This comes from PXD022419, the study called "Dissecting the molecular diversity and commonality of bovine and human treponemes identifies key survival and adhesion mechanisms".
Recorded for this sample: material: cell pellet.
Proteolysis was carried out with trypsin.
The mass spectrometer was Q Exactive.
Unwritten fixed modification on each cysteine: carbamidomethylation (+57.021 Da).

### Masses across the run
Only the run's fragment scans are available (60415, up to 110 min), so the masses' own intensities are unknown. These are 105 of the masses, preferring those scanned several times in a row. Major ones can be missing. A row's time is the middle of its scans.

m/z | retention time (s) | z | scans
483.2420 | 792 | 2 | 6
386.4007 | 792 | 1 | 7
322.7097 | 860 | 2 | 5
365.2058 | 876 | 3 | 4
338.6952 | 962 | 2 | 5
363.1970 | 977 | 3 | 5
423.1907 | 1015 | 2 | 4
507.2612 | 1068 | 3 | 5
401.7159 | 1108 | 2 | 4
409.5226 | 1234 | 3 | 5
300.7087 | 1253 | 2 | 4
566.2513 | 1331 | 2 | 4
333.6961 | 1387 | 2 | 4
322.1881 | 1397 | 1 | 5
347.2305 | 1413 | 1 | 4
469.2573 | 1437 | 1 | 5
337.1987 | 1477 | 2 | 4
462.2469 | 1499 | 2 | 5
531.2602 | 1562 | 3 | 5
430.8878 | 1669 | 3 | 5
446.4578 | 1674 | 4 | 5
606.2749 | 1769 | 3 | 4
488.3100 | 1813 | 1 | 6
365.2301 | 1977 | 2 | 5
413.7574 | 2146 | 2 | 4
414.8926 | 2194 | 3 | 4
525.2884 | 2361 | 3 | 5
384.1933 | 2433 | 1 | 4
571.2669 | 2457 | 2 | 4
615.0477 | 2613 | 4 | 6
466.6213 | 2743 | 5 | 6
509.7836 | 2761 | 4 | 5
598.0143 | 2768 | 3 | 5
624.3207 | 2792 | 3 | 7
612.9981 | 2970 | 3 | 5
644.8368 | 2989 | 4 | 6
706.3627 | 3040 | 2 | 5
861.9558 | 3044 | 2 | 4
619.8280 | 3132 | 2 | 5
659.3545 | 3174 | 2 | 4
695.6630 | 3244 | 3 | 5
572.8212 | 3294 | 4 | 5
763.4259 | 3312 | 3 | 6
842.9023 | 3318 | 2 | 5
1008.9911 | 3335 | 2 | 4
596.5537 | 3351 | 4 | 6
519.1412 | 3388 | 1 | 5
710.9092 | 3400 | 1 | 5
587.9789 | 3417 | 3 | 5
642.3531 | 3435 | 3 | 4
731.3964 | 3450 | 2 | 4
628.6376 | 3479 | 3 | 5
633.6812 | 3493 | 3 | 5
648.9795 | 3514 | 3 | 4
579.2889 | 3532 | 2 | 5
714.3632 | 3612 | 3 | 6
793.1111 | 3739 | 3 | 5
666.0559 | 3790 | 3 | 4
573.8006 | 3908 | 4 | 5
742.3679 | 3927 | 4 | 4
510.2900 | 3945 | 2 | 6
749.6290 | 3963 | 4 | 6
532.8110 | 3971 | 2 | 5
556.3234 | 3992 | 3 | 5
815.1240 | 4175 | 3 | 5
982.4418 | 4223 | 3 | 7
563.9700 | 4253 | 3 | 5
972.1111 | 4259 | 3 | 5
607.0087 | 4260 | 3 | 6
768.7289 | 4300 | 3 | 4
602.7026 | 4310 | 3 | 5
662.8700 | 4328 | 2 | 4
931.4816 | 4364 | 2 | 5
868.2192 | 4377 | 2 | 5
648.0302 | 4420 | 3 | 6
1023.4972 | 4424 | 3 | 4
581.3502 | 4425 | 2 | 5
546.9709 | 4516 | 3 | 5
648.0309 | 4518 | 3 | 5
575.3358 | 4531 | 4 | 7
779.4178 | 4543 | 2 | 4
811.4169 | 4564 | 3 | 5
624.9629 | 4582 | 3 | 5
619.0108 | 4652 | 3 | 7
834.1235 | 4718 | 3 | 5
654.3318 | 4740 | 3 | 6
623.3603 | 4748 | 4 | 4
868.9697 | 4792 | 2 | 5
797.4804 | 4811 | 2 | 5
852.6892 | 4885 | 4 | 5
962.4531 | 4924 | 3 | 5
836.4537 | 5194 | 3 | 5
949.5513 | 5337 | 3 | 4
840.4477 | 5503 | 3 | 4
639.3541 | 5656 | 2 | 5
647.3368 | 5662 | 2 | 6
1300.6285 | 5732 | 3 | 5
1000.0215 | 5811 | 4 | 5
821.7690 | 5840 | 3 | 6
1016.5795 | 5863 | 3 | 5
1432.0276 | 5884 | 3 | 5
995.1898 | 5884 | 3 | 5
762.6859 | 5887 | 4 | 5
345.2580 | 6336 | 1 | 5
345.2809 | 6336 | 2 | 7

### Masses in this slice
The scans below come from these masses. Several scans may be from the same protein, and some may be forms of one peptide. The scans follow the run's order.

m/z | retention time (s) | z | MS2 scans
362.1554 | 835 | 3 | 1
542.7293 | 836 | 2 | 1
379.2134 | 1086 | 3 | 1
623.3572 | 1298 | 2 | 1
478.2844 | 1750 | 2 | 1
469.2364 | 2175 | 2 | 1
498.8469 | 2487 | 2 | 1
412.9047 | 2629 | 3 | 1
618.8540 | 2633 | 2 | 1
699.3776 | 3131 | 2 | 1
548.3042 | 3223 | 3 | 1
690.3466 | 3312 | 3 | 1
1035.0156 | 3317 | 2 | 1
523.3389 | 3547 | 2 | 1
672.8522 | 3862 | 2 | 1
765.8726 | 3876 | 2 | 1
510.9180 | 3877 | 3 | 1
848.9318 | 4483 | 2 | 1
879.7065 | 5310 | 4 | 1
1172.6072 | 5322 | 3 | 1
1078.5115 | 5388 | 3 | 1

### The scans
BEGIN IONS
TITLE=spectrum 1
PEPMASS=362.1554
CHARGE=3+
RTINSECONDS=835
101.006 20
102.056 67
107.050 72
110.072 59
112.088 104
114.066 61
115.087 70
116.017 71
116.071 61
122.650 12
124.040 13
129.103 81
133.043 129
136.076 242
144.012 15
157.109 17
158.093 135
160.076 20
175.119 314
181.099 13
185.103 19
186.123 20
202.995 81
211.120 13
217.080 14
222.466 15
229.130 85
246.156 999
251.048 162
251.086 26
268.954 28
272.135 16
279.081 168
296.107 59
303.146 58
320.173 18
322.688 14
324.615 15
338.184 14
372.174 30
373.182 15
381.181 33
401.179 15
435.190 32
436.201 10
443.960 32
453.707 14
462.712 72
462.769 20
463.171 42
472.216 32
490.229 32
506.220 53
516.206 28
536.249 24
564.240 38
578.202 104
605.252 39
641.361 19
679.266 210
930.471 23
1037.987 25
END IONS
What each peak is: 246.156 = y2, 175.119 = y1, 136.076 = imm Y, 158.093 = y1-NH3, 133.043 = a1, 112.088 = imm R-NH3, 578.202 = b4-NH3, 229.130 = y2-NH3, 462.712 = y7^2, 102.056 = imm E, 296.107 = a2, 463.171 = b3-NH3, 605.252 = y5, 564.240 = YRDE internal, 381.181 = y6^2, 490.229 = y4, 472.216 = y4-H2O, 372.174 = y6-H2O^2, 516.206 = RDED internal, 320.173 = YR internal, 157.109 = y1-H2O, 272.135 = RD internal, 401.179 = RDE internal, 453.707 = y7-H2O^2
Proposed peptide: CYRDEDAR - near certain

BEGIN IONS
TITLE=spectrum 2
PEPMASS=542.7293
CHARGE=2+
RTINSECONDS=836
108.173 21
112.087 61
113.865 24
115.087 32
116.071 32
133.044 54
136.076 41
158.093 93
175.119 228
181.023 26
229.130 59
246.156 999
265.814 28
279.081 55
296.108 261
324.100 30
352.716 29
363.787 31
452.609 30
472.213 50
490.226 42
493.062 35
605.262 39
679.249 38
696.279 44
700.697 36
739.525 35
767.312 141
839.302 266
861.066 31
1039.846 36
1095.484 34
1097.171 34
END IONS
Same neutral mass as scan 1, at another charge and at about the same time. The peaks in common include scan 1's y1, y2 and y4.
What each peak is: 246.156 = y2, 839.302 = b6, 296.108 = a2, 175.119 = y1, 158.093 = y1-NH3, 112.087 = imm R-NH3, 229.130 = y2-NH3, 133.044 = a1, 472.213 = y4-H2O, 490.226 = y4, 136.076 = imm Y, 324.100 = b2
Proposed peptide: CYRDEDAR - near certain

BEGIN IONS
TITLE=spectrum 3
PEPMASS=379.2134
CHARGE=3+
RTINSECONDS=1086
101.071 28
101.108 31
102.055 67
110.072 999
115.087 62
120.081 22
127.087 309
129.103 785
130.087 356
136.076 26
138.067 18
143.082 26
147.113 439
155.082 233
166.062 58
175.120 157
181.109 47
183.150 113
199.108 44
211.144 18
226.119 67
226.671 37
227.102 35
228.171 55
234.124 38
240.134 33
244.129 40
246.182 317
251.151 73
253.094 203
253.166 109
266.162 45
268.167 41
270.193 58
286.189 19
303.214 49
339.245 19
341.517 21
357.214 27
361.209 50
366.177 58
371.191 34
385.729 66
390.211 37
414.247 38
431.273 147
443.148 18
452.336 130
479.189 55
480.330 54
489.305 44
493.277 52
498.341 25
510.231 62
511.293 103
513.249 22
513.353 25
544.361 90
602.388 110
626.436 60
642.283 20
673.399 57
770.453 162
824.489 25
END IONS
What each peak is: 110.072 = imm H, 770.453 = y6, 175.120 = y1, 431.273 = y3, 544.361 = y4, 251.151 = b2, 102.055 = imm E, 385.729 = y6^2, 366.177 = b3, 673.399 = y5, 479.189 = HDPE internal, 303.214 = y2, 414.247 = y3-NH3, 371.191 = ELQ internal, 101.108 = imm K, 101.071 = imm Q, 341.517 = y8^3, 286.189 = y2-NH3
Proposed peptide: IHDPELQKR - near certain
Another precursor seems to contribute: GPLKDVK, charge 2, m/z 378.74; its peaks: 147.113 = y1, 155.082 = b2, 246.182 = y2, 268.167 = b3, 361.209 = y3, 489.305 = y4, 602.388 = y5

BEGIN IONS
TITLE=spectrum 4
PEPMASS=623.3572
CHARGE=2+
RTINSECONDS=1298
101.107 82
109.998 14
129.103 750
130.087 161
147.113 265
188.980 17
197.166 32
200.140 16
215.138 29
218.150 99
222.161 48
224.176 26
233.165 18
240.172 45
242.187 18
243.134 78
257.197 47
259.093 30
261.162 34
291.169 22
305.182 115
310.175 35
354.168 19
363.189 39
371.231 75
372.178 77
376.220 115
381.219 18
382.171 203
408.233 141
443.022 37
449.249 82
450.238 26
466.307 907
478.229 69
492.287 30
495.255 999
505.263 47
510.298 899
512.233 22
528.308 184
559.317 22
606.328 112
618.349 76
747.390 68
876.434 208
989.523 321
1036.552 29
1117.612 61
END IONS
What each peak is: 129.103 = y1-H2O, 989.523 = y9, 147.113 = y1, 876.434 = y8, 130.087 = y1-NH3, 376.220 = y4, 305.182 = y3, 218.150 = y2, 101.107 = a1, 243.134 = IE internal, 372.178 = IEE internal, 618.349 = y6, 371.231 = b6^2, 747.390 = y7, 1117.612 = y10, 505.263 = y5, 257.197 = b2, 240.172 = b2-NH3, 259.093 = EE internal, 215.138 = IE-CO internal, 559.317 = y10^2, 354.168 = IEE-H2O internal, 242.187 = KI internal, 200.140 = y2-H2O
Proposed peptide: KKIEELEASAK - near certain

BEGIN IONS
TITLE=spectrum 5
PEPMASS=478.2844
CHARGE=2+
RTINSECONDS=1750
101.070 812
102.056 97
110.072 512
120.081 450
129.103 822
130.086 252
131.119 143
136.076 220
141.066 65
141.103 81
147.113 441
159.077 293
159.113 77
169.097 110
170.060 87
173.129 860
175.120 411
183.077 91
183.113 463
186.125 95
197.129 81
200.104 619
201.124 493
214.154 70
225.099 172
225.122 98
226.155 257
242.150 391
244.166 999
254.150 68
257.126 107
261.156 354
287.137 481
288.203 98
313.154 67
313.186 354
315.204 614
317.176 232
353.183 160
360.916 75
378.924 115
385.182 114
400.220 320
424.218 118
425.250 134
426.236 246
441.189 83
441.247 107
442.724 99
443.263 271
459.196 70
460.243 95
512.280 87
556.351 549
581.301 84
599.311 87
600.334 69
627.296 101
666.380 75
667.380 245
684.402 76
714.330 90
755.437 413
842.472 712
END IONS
What each peak is: 244.166 = y2, 173.129 = a2, 129.103 = y1-H2O, 101.070 = imm Q, 842.472 = y8, 200.104 = AQ internal, 315.204 = y3, 556.351 = y5, 201.124 = b2, 287.137 = SAQ internal, 183.113 = b2-H2O, 147.113 = y1, 755.437 = y7, 242.150 = QI internal, 313.186 = AQI internal, 400.220 = b4, 159.077 = SA internal, 443.263 = y4, 226.155 = y2-H2O, 130.086 = y1-NH3, 426.236 = y4-NH3, 667.380 = y6-NH3, 425.250 = y4-H2O, 169.097 = AP internal, 441.247 = AQIQ internal, 141.103 = AP-CO internal, 684.402 = y6, 214.154 = QI-CO internal, 254.150 = b3-H2O, 141.066 = SA-H2O internal
Proposed peptide: ISAQIQAPK - near certain

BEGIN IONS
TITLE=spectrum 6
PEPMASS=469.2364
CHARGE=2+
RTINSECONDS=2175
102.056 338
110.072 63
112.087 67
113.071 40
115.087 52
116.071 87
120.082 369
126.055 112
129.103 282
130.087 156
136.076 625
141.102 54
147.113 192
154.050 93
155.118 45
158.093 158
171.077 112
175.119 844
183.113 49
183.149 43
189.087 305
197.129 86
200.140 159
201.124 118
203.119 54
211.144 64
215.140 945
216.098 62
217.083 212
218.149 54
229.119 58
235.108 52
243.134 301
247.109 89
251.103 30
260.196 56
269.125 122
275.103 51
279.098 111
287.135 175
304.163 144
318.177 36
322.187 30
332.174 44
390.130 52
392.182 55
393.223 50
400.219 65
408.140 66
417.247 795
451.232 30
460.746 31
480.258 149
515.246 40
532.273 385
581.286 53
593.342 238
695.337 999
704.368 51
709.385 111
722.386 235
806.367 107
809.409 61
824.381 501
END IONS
What each peak is: 695.337 = y5, 215.140 = a2, 175.119 = y1, 417.247 = y3, 136.076 = imm Y, 824.381 = y6, 532.273 = y4, 102.056 = imm E, 243.134 = b2, 287.135 = y2-NH3, 158.093 = y1-NH3, 304.163 = y2, 201.124 = DI-CO internal, 279.098 = YD internal, 806.367 = y6-H2O, 112.087 = imm R-NH3, 408.140 = EYD internal, 400.219 = y3-NH3, 229.119 = DI internal, 392.182 = YDI internal, 390.130 = EYD-H2O internal, 515.246 = y4-NH3, 251.103 = YD-CO internal
Proposed peptide: LEYDIER - near certain

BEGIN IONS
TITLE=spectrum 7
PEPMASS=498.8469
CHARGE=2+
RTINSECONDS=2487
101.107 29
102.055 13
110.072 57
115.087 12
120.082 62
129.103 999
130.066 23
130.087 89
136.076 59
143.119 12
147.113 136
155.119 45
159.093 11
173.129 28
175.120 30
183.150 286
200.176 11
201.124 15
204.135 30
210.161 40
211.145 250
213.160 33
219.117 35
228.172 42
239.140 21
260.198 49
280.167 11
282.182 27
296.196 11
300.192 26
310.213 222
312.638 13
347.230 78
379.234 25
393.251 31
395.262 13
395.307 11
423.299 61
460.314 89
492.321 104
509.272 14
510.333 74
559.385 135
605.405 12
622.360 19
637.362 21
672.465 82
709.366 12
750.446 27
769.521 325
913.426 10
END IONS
What each peak is: 129.103 = y1-H2O, 769.521 = y7, 211.145 = b2-NH3, 310.213 = VPI internal, 147.113 = y1, 559.385 = y5, 130.087 = y1-NH3, 460.314 = y4, 672.465 = y6, 347.230 = y3, 510.333 = PIVLS internal, 423.299 = PIVL internal, 260.198 = y2, 228.172 = b2, 210.161 = b2-H2O, 101.107 = a1, 282.182 = VLS-H2O internal, 300.192 = VLS internal, 200.176 = a2
Proposed peptide: KVPIVLSIK - near certain

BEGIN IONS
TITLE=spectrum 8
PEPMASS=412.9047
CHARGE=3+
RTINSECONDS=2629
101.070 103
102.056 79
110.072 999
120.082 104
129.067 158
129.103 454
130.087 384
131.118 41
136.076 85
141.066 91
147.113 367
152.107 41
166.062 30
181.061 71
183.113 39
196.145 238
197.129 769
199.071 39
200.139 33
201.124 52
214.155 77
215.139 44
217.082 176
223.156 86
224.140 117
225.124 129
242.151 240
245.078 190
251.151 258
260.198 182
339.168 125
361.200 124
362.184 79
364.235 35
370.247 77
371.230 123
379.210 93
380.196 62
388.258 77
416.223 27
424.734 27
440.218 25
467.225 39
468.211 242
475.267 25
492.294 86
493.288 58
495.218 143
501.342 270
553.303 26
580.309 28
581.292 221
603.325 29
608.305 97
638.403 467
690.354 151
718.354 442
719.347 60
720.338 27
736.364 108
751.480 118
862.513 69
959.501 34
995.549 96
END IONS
What each peak is: 110.072 = imm H, 638.403 = y5, 129.103 = y1-H2O, 718.354 = b6-H2O, 130.087 = y1-NH3, 147.113 = y1, 501.342 = y4, 251.151 = LH internal, 468.211 = b4-H2O, 242.151 = b2, 581.292 = b5-H2O, 245.078 = DE internal, 260.198 = y2, 217.082 = DE-CO internal, 495.218 = DELH internal, 225.124 = b2-NH3, 339.168 = b3-H2O, 371.230 = y3-NH3, 751.480 = y6, 224.140 = b2-H2O, 736.364 = b6, 101.070 = a1, 995.549 = y8, 379.210 = HLQ internal, 492.294 = LHLQ internal, 223.156 = LH-CO internal, 102.056 = imm E, 362.184 = ELH-H2O internal, 388.258 = y3, 370.247 = y3-H2O, 214.155 = a2, 862.513 = y7-H2O, 380.196 = ELH internal, 719.347 = b6-NH3, 364.235 = LHL internal, 959.501 = b8-H2O, 416.223 = b7-H2O^2
Proposed peptide: QLDELHLQIK - near certain

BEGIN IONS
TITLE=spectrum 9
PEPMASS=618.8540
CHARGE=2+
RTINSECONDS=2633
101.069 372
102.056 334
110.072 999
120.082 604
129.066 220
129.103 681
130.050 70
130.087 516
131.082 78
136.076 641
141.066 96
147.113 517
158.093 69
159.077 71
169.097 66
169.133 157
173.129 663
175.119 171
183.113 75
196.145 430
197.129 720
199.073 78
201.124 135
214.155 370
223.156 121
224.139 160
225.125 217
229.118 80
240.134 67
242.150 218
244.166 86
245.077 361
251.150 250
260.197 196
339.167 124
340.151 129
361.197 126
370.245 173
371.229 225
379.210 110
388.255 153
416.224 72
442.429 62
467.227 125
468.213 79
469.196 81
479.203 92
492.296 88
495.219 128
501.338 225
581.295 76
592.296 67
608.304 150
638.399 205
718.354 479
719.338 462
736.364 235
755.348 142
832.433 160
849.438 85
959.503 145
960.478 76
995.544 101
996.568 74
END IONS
Same neutral mass as scan 8, in a different charge state and at about the same time. Recurring here: scan 8's b2, b6, y1, y2, y3, y4, y5 and y8.
What each peak is: 110.072 = imm H, 129.103 = y1-H2O, 147.113 = y1, 130.087 = y1-NH3, 718.354 = b6-H2O, 719.338 = b6-NH3, 101.069 = a1, 214.155 = a2, 245.077 = DE internal, 102.056 = imm E, 251.150 = LH internal, 736.364 = b6, 501.338 = y4, 371.229 = y3-NH3, 242.150 = b2, 225.125 = b2-NH3, 638.399 = y5, 260.197 = y2, 370.245 = y3-H2O, 224.139 = b2-H2O, 388.255 = y3, 959.503 = b8-H2O, 201.124 = LD-CO internal, 340.151 = b3-NH3, 495.219 = DELH internal, 339.167 = b3-H2O, 223.156 = LH-CO internal, 379.210 = HLQ internal, 995.544 = y8, 492.296 = LHLQ internal, 849.438 = b7, 469.196 = b4-NH3, 229.118 = LD internal, 468.213 = b4-H2O, 960.478 = b8-NH3, 581.295 = b5-H2O, 416.224 = b7-H2O^2
Proposed peptide: QLDELHLQIK - near certain

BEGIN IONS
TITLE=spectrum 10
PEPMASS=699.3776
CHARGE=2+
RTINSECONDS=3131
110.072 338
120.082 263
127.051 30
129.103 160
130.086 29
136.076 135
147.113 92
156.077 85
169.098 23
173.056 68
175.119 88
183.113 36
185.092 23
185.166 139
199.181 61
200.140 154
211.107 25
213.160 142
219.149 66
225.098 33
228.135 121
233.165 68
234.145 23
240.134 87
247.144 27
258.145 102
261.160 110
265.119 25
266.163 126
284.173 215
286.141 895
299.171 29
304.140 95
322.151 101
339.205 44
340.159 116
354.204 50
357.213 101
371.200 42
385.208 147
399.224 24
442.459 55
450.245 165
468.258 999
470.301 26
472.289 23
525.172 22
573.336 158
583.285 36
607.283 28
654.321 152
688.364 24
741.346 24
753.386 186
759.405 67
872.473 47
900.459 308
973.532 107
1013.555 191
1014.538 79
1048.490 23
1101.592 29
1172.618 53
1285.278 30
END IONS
What each peak is: 468.258 = y4, 286.141 = b3, 110.072 = imm H, 900.459 = y8, 120.082 = imm F, 284.173 = y2, 1013.555 = y9, 753.386 = y7, 450.245 = y4-H2O, 129.103 = y1-H2O, 654.321 = y6, 385.208 = b4, 213.160 = LV internal, 185.166 = LV-CO internal, 266.163 = y2-H2O, 261.160 = LF internal, 258.145 = a3, 322.151 = PSH internal, 357.213 = a4, 304.140 = PSH-H2O internal, 147.113 = y1, 173.056 = b2, 233.165 = LF-CO internal, 219.149 = FV-CO internal, 371.200 = y3, 583.285 = y5, 225.098 = SH internal, 130.086 = y1-NH3, 247.144 = FV internal, 185.092 = PS internal
Proposed peptide: GDLVLFVADPSHK - near certain

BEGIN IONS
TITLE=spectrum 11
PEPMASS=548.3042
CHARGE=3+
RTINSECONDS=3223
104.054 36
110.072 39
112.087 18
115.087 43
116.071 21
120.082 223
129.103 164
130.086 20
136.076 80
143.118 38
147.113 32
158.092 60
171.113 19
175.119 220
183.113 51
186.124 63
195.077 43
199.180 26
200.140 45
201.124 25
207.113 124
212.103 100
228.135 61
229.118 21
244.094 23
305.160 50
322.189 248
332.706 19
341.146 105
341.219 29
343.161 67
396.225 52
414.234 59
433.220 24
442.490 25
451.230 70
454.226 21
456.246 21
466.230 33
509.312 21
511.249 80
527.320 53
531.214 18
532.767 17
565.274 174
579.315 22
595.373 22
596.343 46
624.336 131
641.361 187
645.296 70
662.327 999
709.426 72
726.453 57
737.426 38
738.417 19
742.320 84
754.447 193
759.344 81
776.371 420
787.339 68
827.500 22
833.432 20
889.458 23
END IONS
What each peak is: 662.327 = y5, 776.371 = y6, 322.189 = y2, 120.082 = imm F, 175.119 = y1, 754.447 = b7, 641.361 = b6, 565.274 = y4, 624.336 = b6-NH3, 341.146 = PNE internal, 212.103 = NP internal, 759.344 = y6-NH3, 645.296 = y5-NH3, 451.230 = y3, 343.161 = DLN internal, 186.124 = GK internal, 228.135 = LN internal, 158.092 = y1-NH3, 414.234 = b4, 726.453 = a7, 527.320 = b5, 396.225 = b4-H2O, 305.160 = y2-NH3, 200.140 = LN-CO internal, 143.118 = a2, 737.426 = b7-NH3, 341.219 = LNL internal, 201.124 = DL-CO internal, 433.220 = y3-H2O, 244.094 = NE internal, 889.458 = y7, 509.312 = b5-H2O, 229.118 = DL internal, 456.246 = DLNL internal, 171.113 = b2, 112.087 = imm R-NH3
Proposed peptide: LGKDLNLLNPNEFR - near certain

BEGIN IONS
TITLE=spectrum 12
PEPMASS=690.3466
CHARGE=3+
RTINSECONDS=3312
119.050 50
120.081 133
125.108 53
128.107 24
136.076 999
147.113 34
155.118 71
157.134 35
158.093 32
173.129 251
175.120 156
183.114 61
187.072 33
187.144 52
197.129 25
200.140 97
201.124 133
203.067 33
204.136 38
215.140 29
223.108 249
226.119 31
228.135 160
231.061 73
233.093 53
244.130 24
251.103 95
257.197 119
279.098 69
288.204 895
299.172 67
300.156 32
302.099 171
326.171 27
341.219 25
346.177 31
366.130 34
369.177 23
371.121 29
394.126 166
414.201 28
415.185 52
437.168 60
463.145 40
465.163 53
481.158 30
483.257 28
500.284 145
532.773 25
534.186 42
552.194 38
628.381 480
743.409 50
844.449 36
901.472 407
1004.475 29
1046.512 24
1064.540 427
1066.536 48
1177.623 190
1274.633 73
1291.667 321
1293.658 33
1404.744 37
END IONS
What each peak is: 136.076 = imm Y, 288.204 = y2, 628.381 = y5, 1064.540 = y9, 901.472 = y8, 1291.667 = y11, 173.129 = a2, 223.108 = SY-CO internal, 1177.623 = y10, 302.099 = DDA internal, 394.126 = YDD internal, 228.135 = IN internal, 175.120 = y1, 500.284 = y4, 201.124 = b2, 200.140 = IN-CO internal, 251.103 = SY internal, 231.061 = DD internal, 1274.633 = y11-NH3, 279.098 = YD internal, 299.172 = AIN internal, 183.114 = b2-H2O, 437.168 = YGTD internal, 465.163 = YDDA internal, 233.093 = SY-H2O internal, 415.185 = DDAI internal, 743.409 = y6, 1404.744 = y12, 844.449 = y7, 366.130 = SYD internal, 203.067 = DD-CO internal, 187.072 = DA internal, 300.156 = DAI internal, 158.093 = y1-NH3, 346.177 = b3-H2O, 481.158 = SYDD internal, 483.257 = y4-NH3, 414.201 = DAIN internal, 326.171 = PDL internal, 532.773 = y9^2, 341.219 = INL internal, 244.130 = DK internal
Proposed peptide: LSYDDAINLYGTDKPDLR - near certain

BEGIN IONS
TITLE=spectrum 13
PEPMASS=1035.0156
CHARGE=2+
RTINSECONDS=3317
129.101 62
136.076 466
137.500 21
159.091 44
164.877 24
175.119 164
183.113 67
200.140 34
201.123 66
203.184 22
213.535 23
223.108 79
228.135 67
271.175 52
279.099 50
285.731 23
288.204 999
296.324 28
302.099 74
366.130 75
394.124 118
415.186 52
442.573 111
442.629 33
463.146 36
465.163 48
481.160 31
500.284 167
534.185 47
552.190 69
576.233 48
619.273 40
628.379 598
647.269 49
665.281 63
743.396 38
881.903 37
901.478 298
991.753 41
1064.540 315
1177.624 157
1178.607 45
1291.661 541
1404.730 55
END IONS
The same neutral mass as scan 12, in a different charge state and at about the same time. Shared peaks include that scan's y4, y5, y6, y8, y9, y10, y11 and y12.
What each peak is: 288.204 = y2, 628.379 = y5, 1291.661 = y11, 136.076 = imm Y, 1064.540 = y9, 901.478 = y8, 500.284 = y4, 175.119 = y1, 1177.624 = y10, 394.124 = YDD internal, 366.130 = SYD internal, 302.099 = DDA internal, 183.113 = b2-H2O, 228.135 = IN internal, 201.123 = b2, 665.281 = b6, 1404.730 = y12, 271.175 = y2-NH3, 415.186 = DDAI internal, 279.099 = YD internal, 647.269 = b6-H2O, 576.233 = b5-H2O, 465.163 = YDDA internal, 743.396 = y6, 200.140 = IN-CO internal, 481.160 = SYDD internal
Proposed peptide: LSYDDAINLYGTDKPDLR - near certain

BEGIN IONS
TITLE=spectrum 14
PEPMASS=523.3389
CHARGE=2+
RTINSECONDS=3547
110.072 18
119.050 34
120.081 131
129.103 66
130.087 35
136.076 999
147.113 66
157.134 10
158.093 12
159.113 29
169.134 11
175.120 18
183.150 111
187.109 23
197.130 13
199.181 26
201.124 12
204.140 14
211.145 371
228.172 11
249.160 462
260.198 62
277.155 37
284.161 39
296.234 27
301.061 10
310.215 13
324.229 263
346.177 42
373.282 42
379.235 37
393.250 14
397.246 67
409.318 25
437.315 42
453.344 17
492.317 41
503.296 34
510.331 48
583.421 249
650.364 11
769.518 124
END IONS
What each peak is: 136.076 = imm Y, 249.160 = a2, 211.145 = PL internal, 324.229 = PLI internal, 583.421 = y5, 769.518 = y7, 183.150 = PL-CO internal, 397.246 = ISVP internal, 147.113 = y1, 129.103 = y1-H2O, 260.198 = y2, 346.177 = b3-H2O, 437.315 = PLII internal, 373.282 = y3, 284.161 = SVP internal, 277.155 = b2, 130.087 = y1-NH3, 159.113 = SV-CO internal, 187.109 = SV internal, 310.215 = VPL internal, 197.130 = VP internal, 201.124 = IS internal, 169.134 = VP-CO internal
Proposed peptide: YISVPLIIK - near certain

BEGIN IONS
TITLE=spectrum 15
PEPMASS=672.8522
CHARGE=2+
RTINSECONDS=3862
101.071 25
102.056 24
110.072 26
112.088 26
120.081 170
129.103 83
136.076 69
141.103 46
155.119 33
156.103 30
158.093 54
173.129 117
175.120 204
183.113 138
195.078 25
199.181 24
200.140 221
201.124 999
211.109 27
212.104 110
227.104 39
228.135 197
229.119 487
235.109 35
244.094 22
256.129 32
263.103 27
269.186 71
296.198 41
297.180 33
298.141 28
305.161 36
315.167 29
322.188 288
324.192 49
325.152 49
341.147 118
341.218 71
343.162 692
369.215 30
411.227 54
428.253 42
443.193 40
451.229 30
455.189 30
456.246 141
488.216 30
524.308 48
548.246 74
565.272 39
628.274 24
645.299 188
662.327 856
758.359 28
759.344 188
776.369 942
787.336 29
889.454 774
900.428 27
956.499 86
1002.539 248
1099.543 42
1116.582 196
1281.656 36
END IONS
Against scan 11, this peptide measures about 298.20 Da lighter. The peaks in common include that scan's y1, y2, y3, y4, y5, y6 and y7. Shifted by that mass: scan 11's b5 to 229.119 (b2 here), b6 to 343.162 (b3 here), b7 to 456.246 (b4 here).
What each peak is: 201.124 = a2, 776.369 = y6, 662.327 = y5, 889.454 = y7, 343.162 = b3, 229.119 = b2, 322.188 = y2, 1002.539 = y8, 200.140 = LN-CO internal, 175.120 = y1, 228.135 = LN internal, 1116.582 = y9, 759.344 = y6-NH3, 645.299 = y5-NH3, 120.081 = imm F, 456.246 = b4, 341.147 = PNE internal, 212.104 = NP internal, 548.246 = y4-NH3, 341.218 = LNL internal, 158.093 = y1-NH3, 325.152 = b3-H2O, 428.253 = a4, 565.272 = y4, 305.161 = y2-NH3, 455.189 = NPNE internal, 488.216 = PNEF internal, 451.229 = y3, 315.167 = a3, 758.359 = y6-H2O, 211.109 = b2-H2O, 112.088 = imm R-NH3, 102.056 = imm E, 244.094 = NE internal
Proposed peptide: DLNLLNPNEFR - near certain

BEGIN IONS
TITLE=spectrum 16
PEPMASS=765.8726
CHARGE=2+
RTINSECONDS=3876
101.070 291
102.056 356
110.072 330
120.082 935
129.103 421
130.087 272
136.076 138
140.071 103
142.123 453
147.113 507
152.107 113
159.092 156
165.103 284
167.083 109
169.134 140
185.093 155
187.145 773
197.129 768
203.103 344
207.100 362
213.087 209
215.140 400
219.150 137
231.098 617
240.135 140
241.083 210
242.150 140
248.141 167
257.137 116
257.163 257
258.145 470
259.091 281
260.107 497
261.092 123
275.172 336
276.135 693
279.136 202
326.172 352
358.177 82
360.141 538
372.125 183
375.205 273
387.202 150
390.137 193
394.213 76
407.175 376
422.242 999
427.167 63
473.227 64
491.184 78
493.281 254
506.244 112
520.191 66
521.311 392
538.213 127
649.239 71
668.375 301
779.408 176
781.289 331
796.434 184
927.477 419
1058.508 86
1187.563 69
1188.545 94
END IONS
What each peak is: 422.242 = y3, 120.082 = imm F, 187.145 = a2, 197.129 = b2-H2O, 276.135 = QF internal, 231.098 = TE internal, 360.141 = TEE internal, 147.113 = y1, 260.107 = MQ internal, 258.145 = y2-NH3, 129.103 = y1-H2O, 927.477 = y7, 215.140 = b2, 521.311 = y4, 407.175 = MQF internal, 102.056 = imm E, 326.172 = b3-H2O, 203.103 = TE-CO internal, 275.172 = y2, 668.375 = y5, 101.070 = imm Q, 259.091 = EE internal, 375.205 = QFV internal, 130.087 = y1-NH3, 257.163 = y2-H2O, 241.083 = EE-H2O internal, 213.087 = TE-H2O internal, 390.137 = EEM internal, 796.434 = y6, 372.125 = EEM-H2O internal, 779.408 = y6-NH3, 248.141 = QF-CO internal, 538.213 = MMQF internal, 261.092 = EM internal, 506.244 = MQFV internal, 1058.508 = y8, 491.184 = TEEM internal, 394.213 = FVF internal, 1187.563 = y9, 520.191 = EMMQ internal, 473.227 = b4
Proposed peptide: ITEEMMQFVFQK - near certain

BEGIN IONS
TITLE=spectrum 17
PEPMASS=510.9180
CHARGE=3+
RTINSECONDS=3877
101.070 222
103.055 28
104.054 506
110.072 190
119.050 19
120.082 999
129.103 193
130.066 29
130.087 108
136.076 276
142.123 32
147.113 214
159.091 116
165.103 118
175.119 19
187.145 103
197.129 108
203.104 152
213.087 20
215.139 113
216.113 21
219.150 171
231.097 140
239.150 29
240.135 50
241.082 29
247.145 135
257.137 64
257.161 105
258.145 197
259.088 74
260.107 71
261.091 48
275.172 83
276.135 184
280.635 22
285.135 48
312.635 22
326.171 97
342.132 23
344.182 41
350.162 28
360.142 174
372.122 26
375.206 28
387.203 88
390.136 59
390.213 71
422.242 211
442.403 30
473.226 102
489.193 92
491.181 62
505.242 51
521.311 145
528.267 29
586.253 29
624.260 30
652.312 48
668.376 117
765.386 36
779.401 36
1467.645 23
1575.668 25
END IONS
Same neutral mass as scan 16, in a different charge state and at about the same time. Shared peaks include that scan's b2, b4, y1, y2, y3, y4 and y5.
What each peak is: 120.082 = imm F, 104.054 = imm M, 101.070 = imm Q, 147.113 = y1, 422.242 = y3, 258.145 = y2-NH3, 129.103 = y1-H2O, 276.135 = QF internal, 360.142 = TEE internal, 219.150 = FV-CO internal, 203.104 = TE-CO internal, 521.311 = y4, 231.097 = TE internal, 247.145 = FV internal, 668.376 = y5, 215.139 = b2, 197.129 = b2-H2O, 130.087 = y1-NH3, 257.161 = y2-H2O, 187.145 = a2, 473.226 = b4, 326.171 = b3-H2O, 275.172 = y2, 260.107 = MQ internal, 390.213 = y6-NH3^2, 491.181 = TEEM internal, 390.136 = EEM internal, 505.242 = parent-NH3^3, 261.091 = EM internal, 344.182 = b3, 779.401 = y6-NH3, 586.253 = b5-H2O, 375.206 = QFV internal, 372.122 = EEM-H2O internal, 342.132 = TEE-H2O internal, 213.087 = TE-H2O internal
Proposed peptide: ITEEMMQFVFQK - near certain

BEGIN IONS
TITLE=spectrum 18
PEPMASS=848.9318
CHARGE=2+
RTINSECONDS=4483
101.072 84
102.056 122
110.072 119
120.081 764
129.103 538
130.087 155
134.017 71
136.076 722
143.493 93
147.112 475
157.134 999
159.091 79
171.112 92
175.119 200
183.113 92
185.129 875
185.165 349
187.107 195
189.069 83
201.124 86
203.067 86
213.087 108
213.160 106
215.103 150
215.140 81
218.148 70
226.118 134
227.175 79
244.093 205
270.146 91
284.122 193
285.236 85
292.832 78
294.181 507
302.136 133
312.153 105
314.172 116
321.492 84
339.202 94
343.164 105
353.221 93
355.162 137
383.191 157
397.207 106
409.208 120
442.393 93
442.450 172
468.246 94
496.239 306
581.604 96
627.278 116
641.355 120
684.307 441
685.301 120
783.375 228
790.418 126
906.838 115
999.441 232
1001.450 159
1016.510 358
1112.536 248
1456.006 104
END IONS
What each peak is: 157.134 = a2, 185.129 = b2, 120.081 = imm F, 129.103 = y1-H2O, 294.181 = y2, 147.112 = y1, 684.307 = y6, 185.165 = LV-CO internal, 496.239 = y4, 1112.536 = y10, 999.441 = y9, 783.375 = y7, 187.107 = SV internal, 284.122 = VDS-H2O internal, 130.087 = y1-NH3, 215.103 = VD internal, 302.136 = VDS internal, 102.056 = imm E, 409.208 = y3, 627.278 = y5, 213.160 = LV internal, 468.246 = b5-H2O, 183.113 = LS-H2O internal, 201.124 = LS internal, 203.067 = DS internal, 189.069 = GM internal
Proposed peptide: ALVDSVLSEVGMSDFK - near certain

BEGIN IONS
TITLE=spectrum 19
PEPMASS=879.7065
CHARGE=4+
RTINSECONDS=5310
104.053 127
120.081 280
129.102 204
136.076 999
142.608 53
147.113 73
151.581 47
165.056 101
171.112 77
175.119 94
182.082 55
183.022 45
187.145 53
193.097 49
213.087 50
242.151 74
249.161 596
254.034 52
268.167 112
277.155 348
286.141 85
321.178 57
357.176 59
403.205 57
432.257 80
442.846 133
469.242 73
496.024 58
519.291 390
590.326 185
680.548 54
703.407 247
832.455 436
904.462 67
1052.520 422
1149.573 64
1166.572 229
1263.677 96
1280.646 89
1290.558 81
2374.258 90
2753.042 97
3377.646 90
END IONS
What each peak is: 136.076 = imm Y, 249.161 = a2, 832.455 = y8, 519.291 = y5, 277.155 = b2, 703.407 = y7, 1166.572 = y11, 590.326 = y6, 175.119 = y1, 286.141 = GDL internal, 432.257 = y4
Proposed peptide: YLATLETNQAEVKGDLYDLVLNGYELASGSIR - very likely

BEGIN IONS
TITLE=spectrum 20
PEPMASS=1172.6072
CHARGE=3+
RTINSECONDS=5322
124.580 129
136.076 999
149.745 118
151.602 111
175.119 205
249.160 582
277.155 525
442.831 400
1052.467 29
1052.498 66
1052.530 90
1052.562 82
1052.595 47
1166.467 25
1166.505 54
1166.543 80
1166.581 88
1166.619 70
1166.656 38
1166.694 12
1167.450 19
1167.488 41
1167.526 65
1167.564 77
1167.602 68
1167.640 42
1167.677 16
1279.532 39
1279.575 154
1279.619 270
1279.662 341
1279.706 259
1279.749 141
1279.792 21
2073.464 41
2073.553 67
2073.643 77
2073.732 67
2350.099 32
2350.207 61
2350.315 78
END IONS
Same neutral mass as scan 19, in a different charge state and at about the same time. Recurring here: that scan's b2, y1 and y11.
What each peak is: 136.076 = imm Y, 249.160 = a2, 277.155 = b2, 1279.662 = y12, 175.119 = y1, 1052.530 = y10, 1166.581 = y11, 1166.619 = b21-H2O^2, 2350.207 = b21
Proposed peptide: YLATLETNQAEVKGDLYDLVLNGYELASGSIR - toss-up

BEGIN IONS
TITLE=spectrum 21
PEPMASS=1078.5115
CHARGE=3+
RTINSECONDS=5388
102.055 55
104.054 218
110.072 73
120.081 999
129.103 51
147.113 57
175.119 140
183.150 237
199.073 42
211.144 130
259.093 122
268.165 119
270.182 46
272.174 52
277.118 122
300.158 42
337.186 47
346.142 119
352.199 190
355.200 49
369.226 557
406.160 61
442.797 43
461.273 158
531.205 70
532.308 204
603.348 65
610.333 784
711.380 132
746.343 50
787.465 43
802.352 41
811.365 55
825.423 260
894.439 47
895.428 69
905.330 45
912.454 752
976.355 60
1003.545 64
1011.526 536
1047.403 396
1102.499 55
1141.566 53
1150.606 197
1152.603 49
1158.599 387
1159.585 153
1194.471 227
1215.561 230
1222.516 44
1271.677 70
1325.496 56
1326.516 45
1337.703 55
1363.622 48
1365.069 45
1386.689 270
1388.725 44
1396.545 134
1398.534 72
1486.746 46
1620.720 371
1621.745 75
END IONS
What each peak is: 120.081 = imm F, 1011.526 = y21-H2O^2, 1047.403 = b9, 1194.471 = b10, 104.054 = imm M, 532.308 = y6, 1150.606 = y12, 461.273 = y5, 1396.545 = b12, 268.165 = PLG internal, 110.072 = imm H, 531.205 = b4, 603.348 = y7, 1003.545 = y11, 976.355 = b8, 147.113 = y1, 1325.496 = b11, 129.103 = y1-H2O, 355.200 = PLGS internal, 905.330 = b7, 787.465 = y9, 300.158 = DAL internal
Proposed peptide: FDMHMQDAAFMAPLGSFSVFTDALAAGGSIK - very likely

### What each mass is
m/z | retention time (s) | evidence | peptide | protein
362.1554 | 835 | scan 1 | CYRDEDAR | aspS
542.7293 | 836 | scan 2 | CYRDEDAR | aspS
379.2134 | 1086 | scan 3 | IHDPELQKR | aspS
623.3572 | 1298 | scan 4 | KKIEELEASAK | aspS
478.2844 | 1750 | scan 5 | ISAQIQAPK | YbbR-like domain-containing protein (A0A0B7GU25)
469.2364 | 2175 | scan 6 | LEYDIER | YbbR-like domain-containing protein (A0A0B7GU25)
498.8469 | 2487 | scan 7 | KVPIVLSIK | YbbR-like domain-containing protein (A0A0B7GU25)
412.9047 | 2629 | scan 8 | QLDELHLQIK | aspS
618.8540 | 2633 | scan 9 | QLDELHLQIK | aspS
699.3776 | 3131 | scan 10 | GDLVLFVADPSHK | aspS
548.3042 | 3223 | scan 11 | LGKDLNLLNPNEFR | aspS
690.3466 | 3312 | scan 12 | LSYDDAINLYGTDKPDLR | aspS
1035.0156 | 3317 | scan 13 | LSYDDAINLYGTDKPDLR | aspS
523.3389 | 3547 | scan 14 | YISVPLIIK | YbbR-like domain-containing protein (A0A0B7GU25)
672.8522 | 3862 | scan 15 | DLNLLNPNEFR | aspS
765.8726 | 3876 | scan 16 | ITEEMMQFVFQK | aspS
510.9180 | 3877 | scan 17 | ITEEMMQFVFQK | aspS
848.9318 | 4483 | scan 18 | ALVDSVLSEVGMSDFK | Putative metal transport system ATP-binding protein TP_0035 (A0A0B7GSN2)
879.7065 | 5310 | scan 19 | YLATLETNQAEVKGDLYDLVLNGYELASGSIR | aspS
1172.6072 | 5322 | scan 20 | YLATLETNQAEVKGDLYDLVLNGYELASGSIR (uncertain) | aspS, if the peptide is right
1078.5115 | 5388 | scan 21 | FDMHMQDAAFMAPLGSFSVFTDALAAGGSIK | aspS

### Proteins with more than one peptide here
- Scans 1, 2, 3, 4, 8, 9, 10, 11, 12, 13, 15, 16, 17, 19 and 21: 11 peptides of Aspartate--tRNA ligase (aspS, A0A0B7GXJ0, Treponema phagedenis). These scans cover residues 222-229, 254-265, 278-326, 340-350, 391-403, 416-429, 462-502 and 579-588 of its 590 residues. Scan 20 may belong here too.
- Scans 5, 6, 7 and 14: 4 peptides of YbbR-like domain-containing protein (FUT82_13525, A0A0B7GU25, Treponema phagedenis). These scans cover residues 40-48, 129-144 and 251-259 of its 326 residues.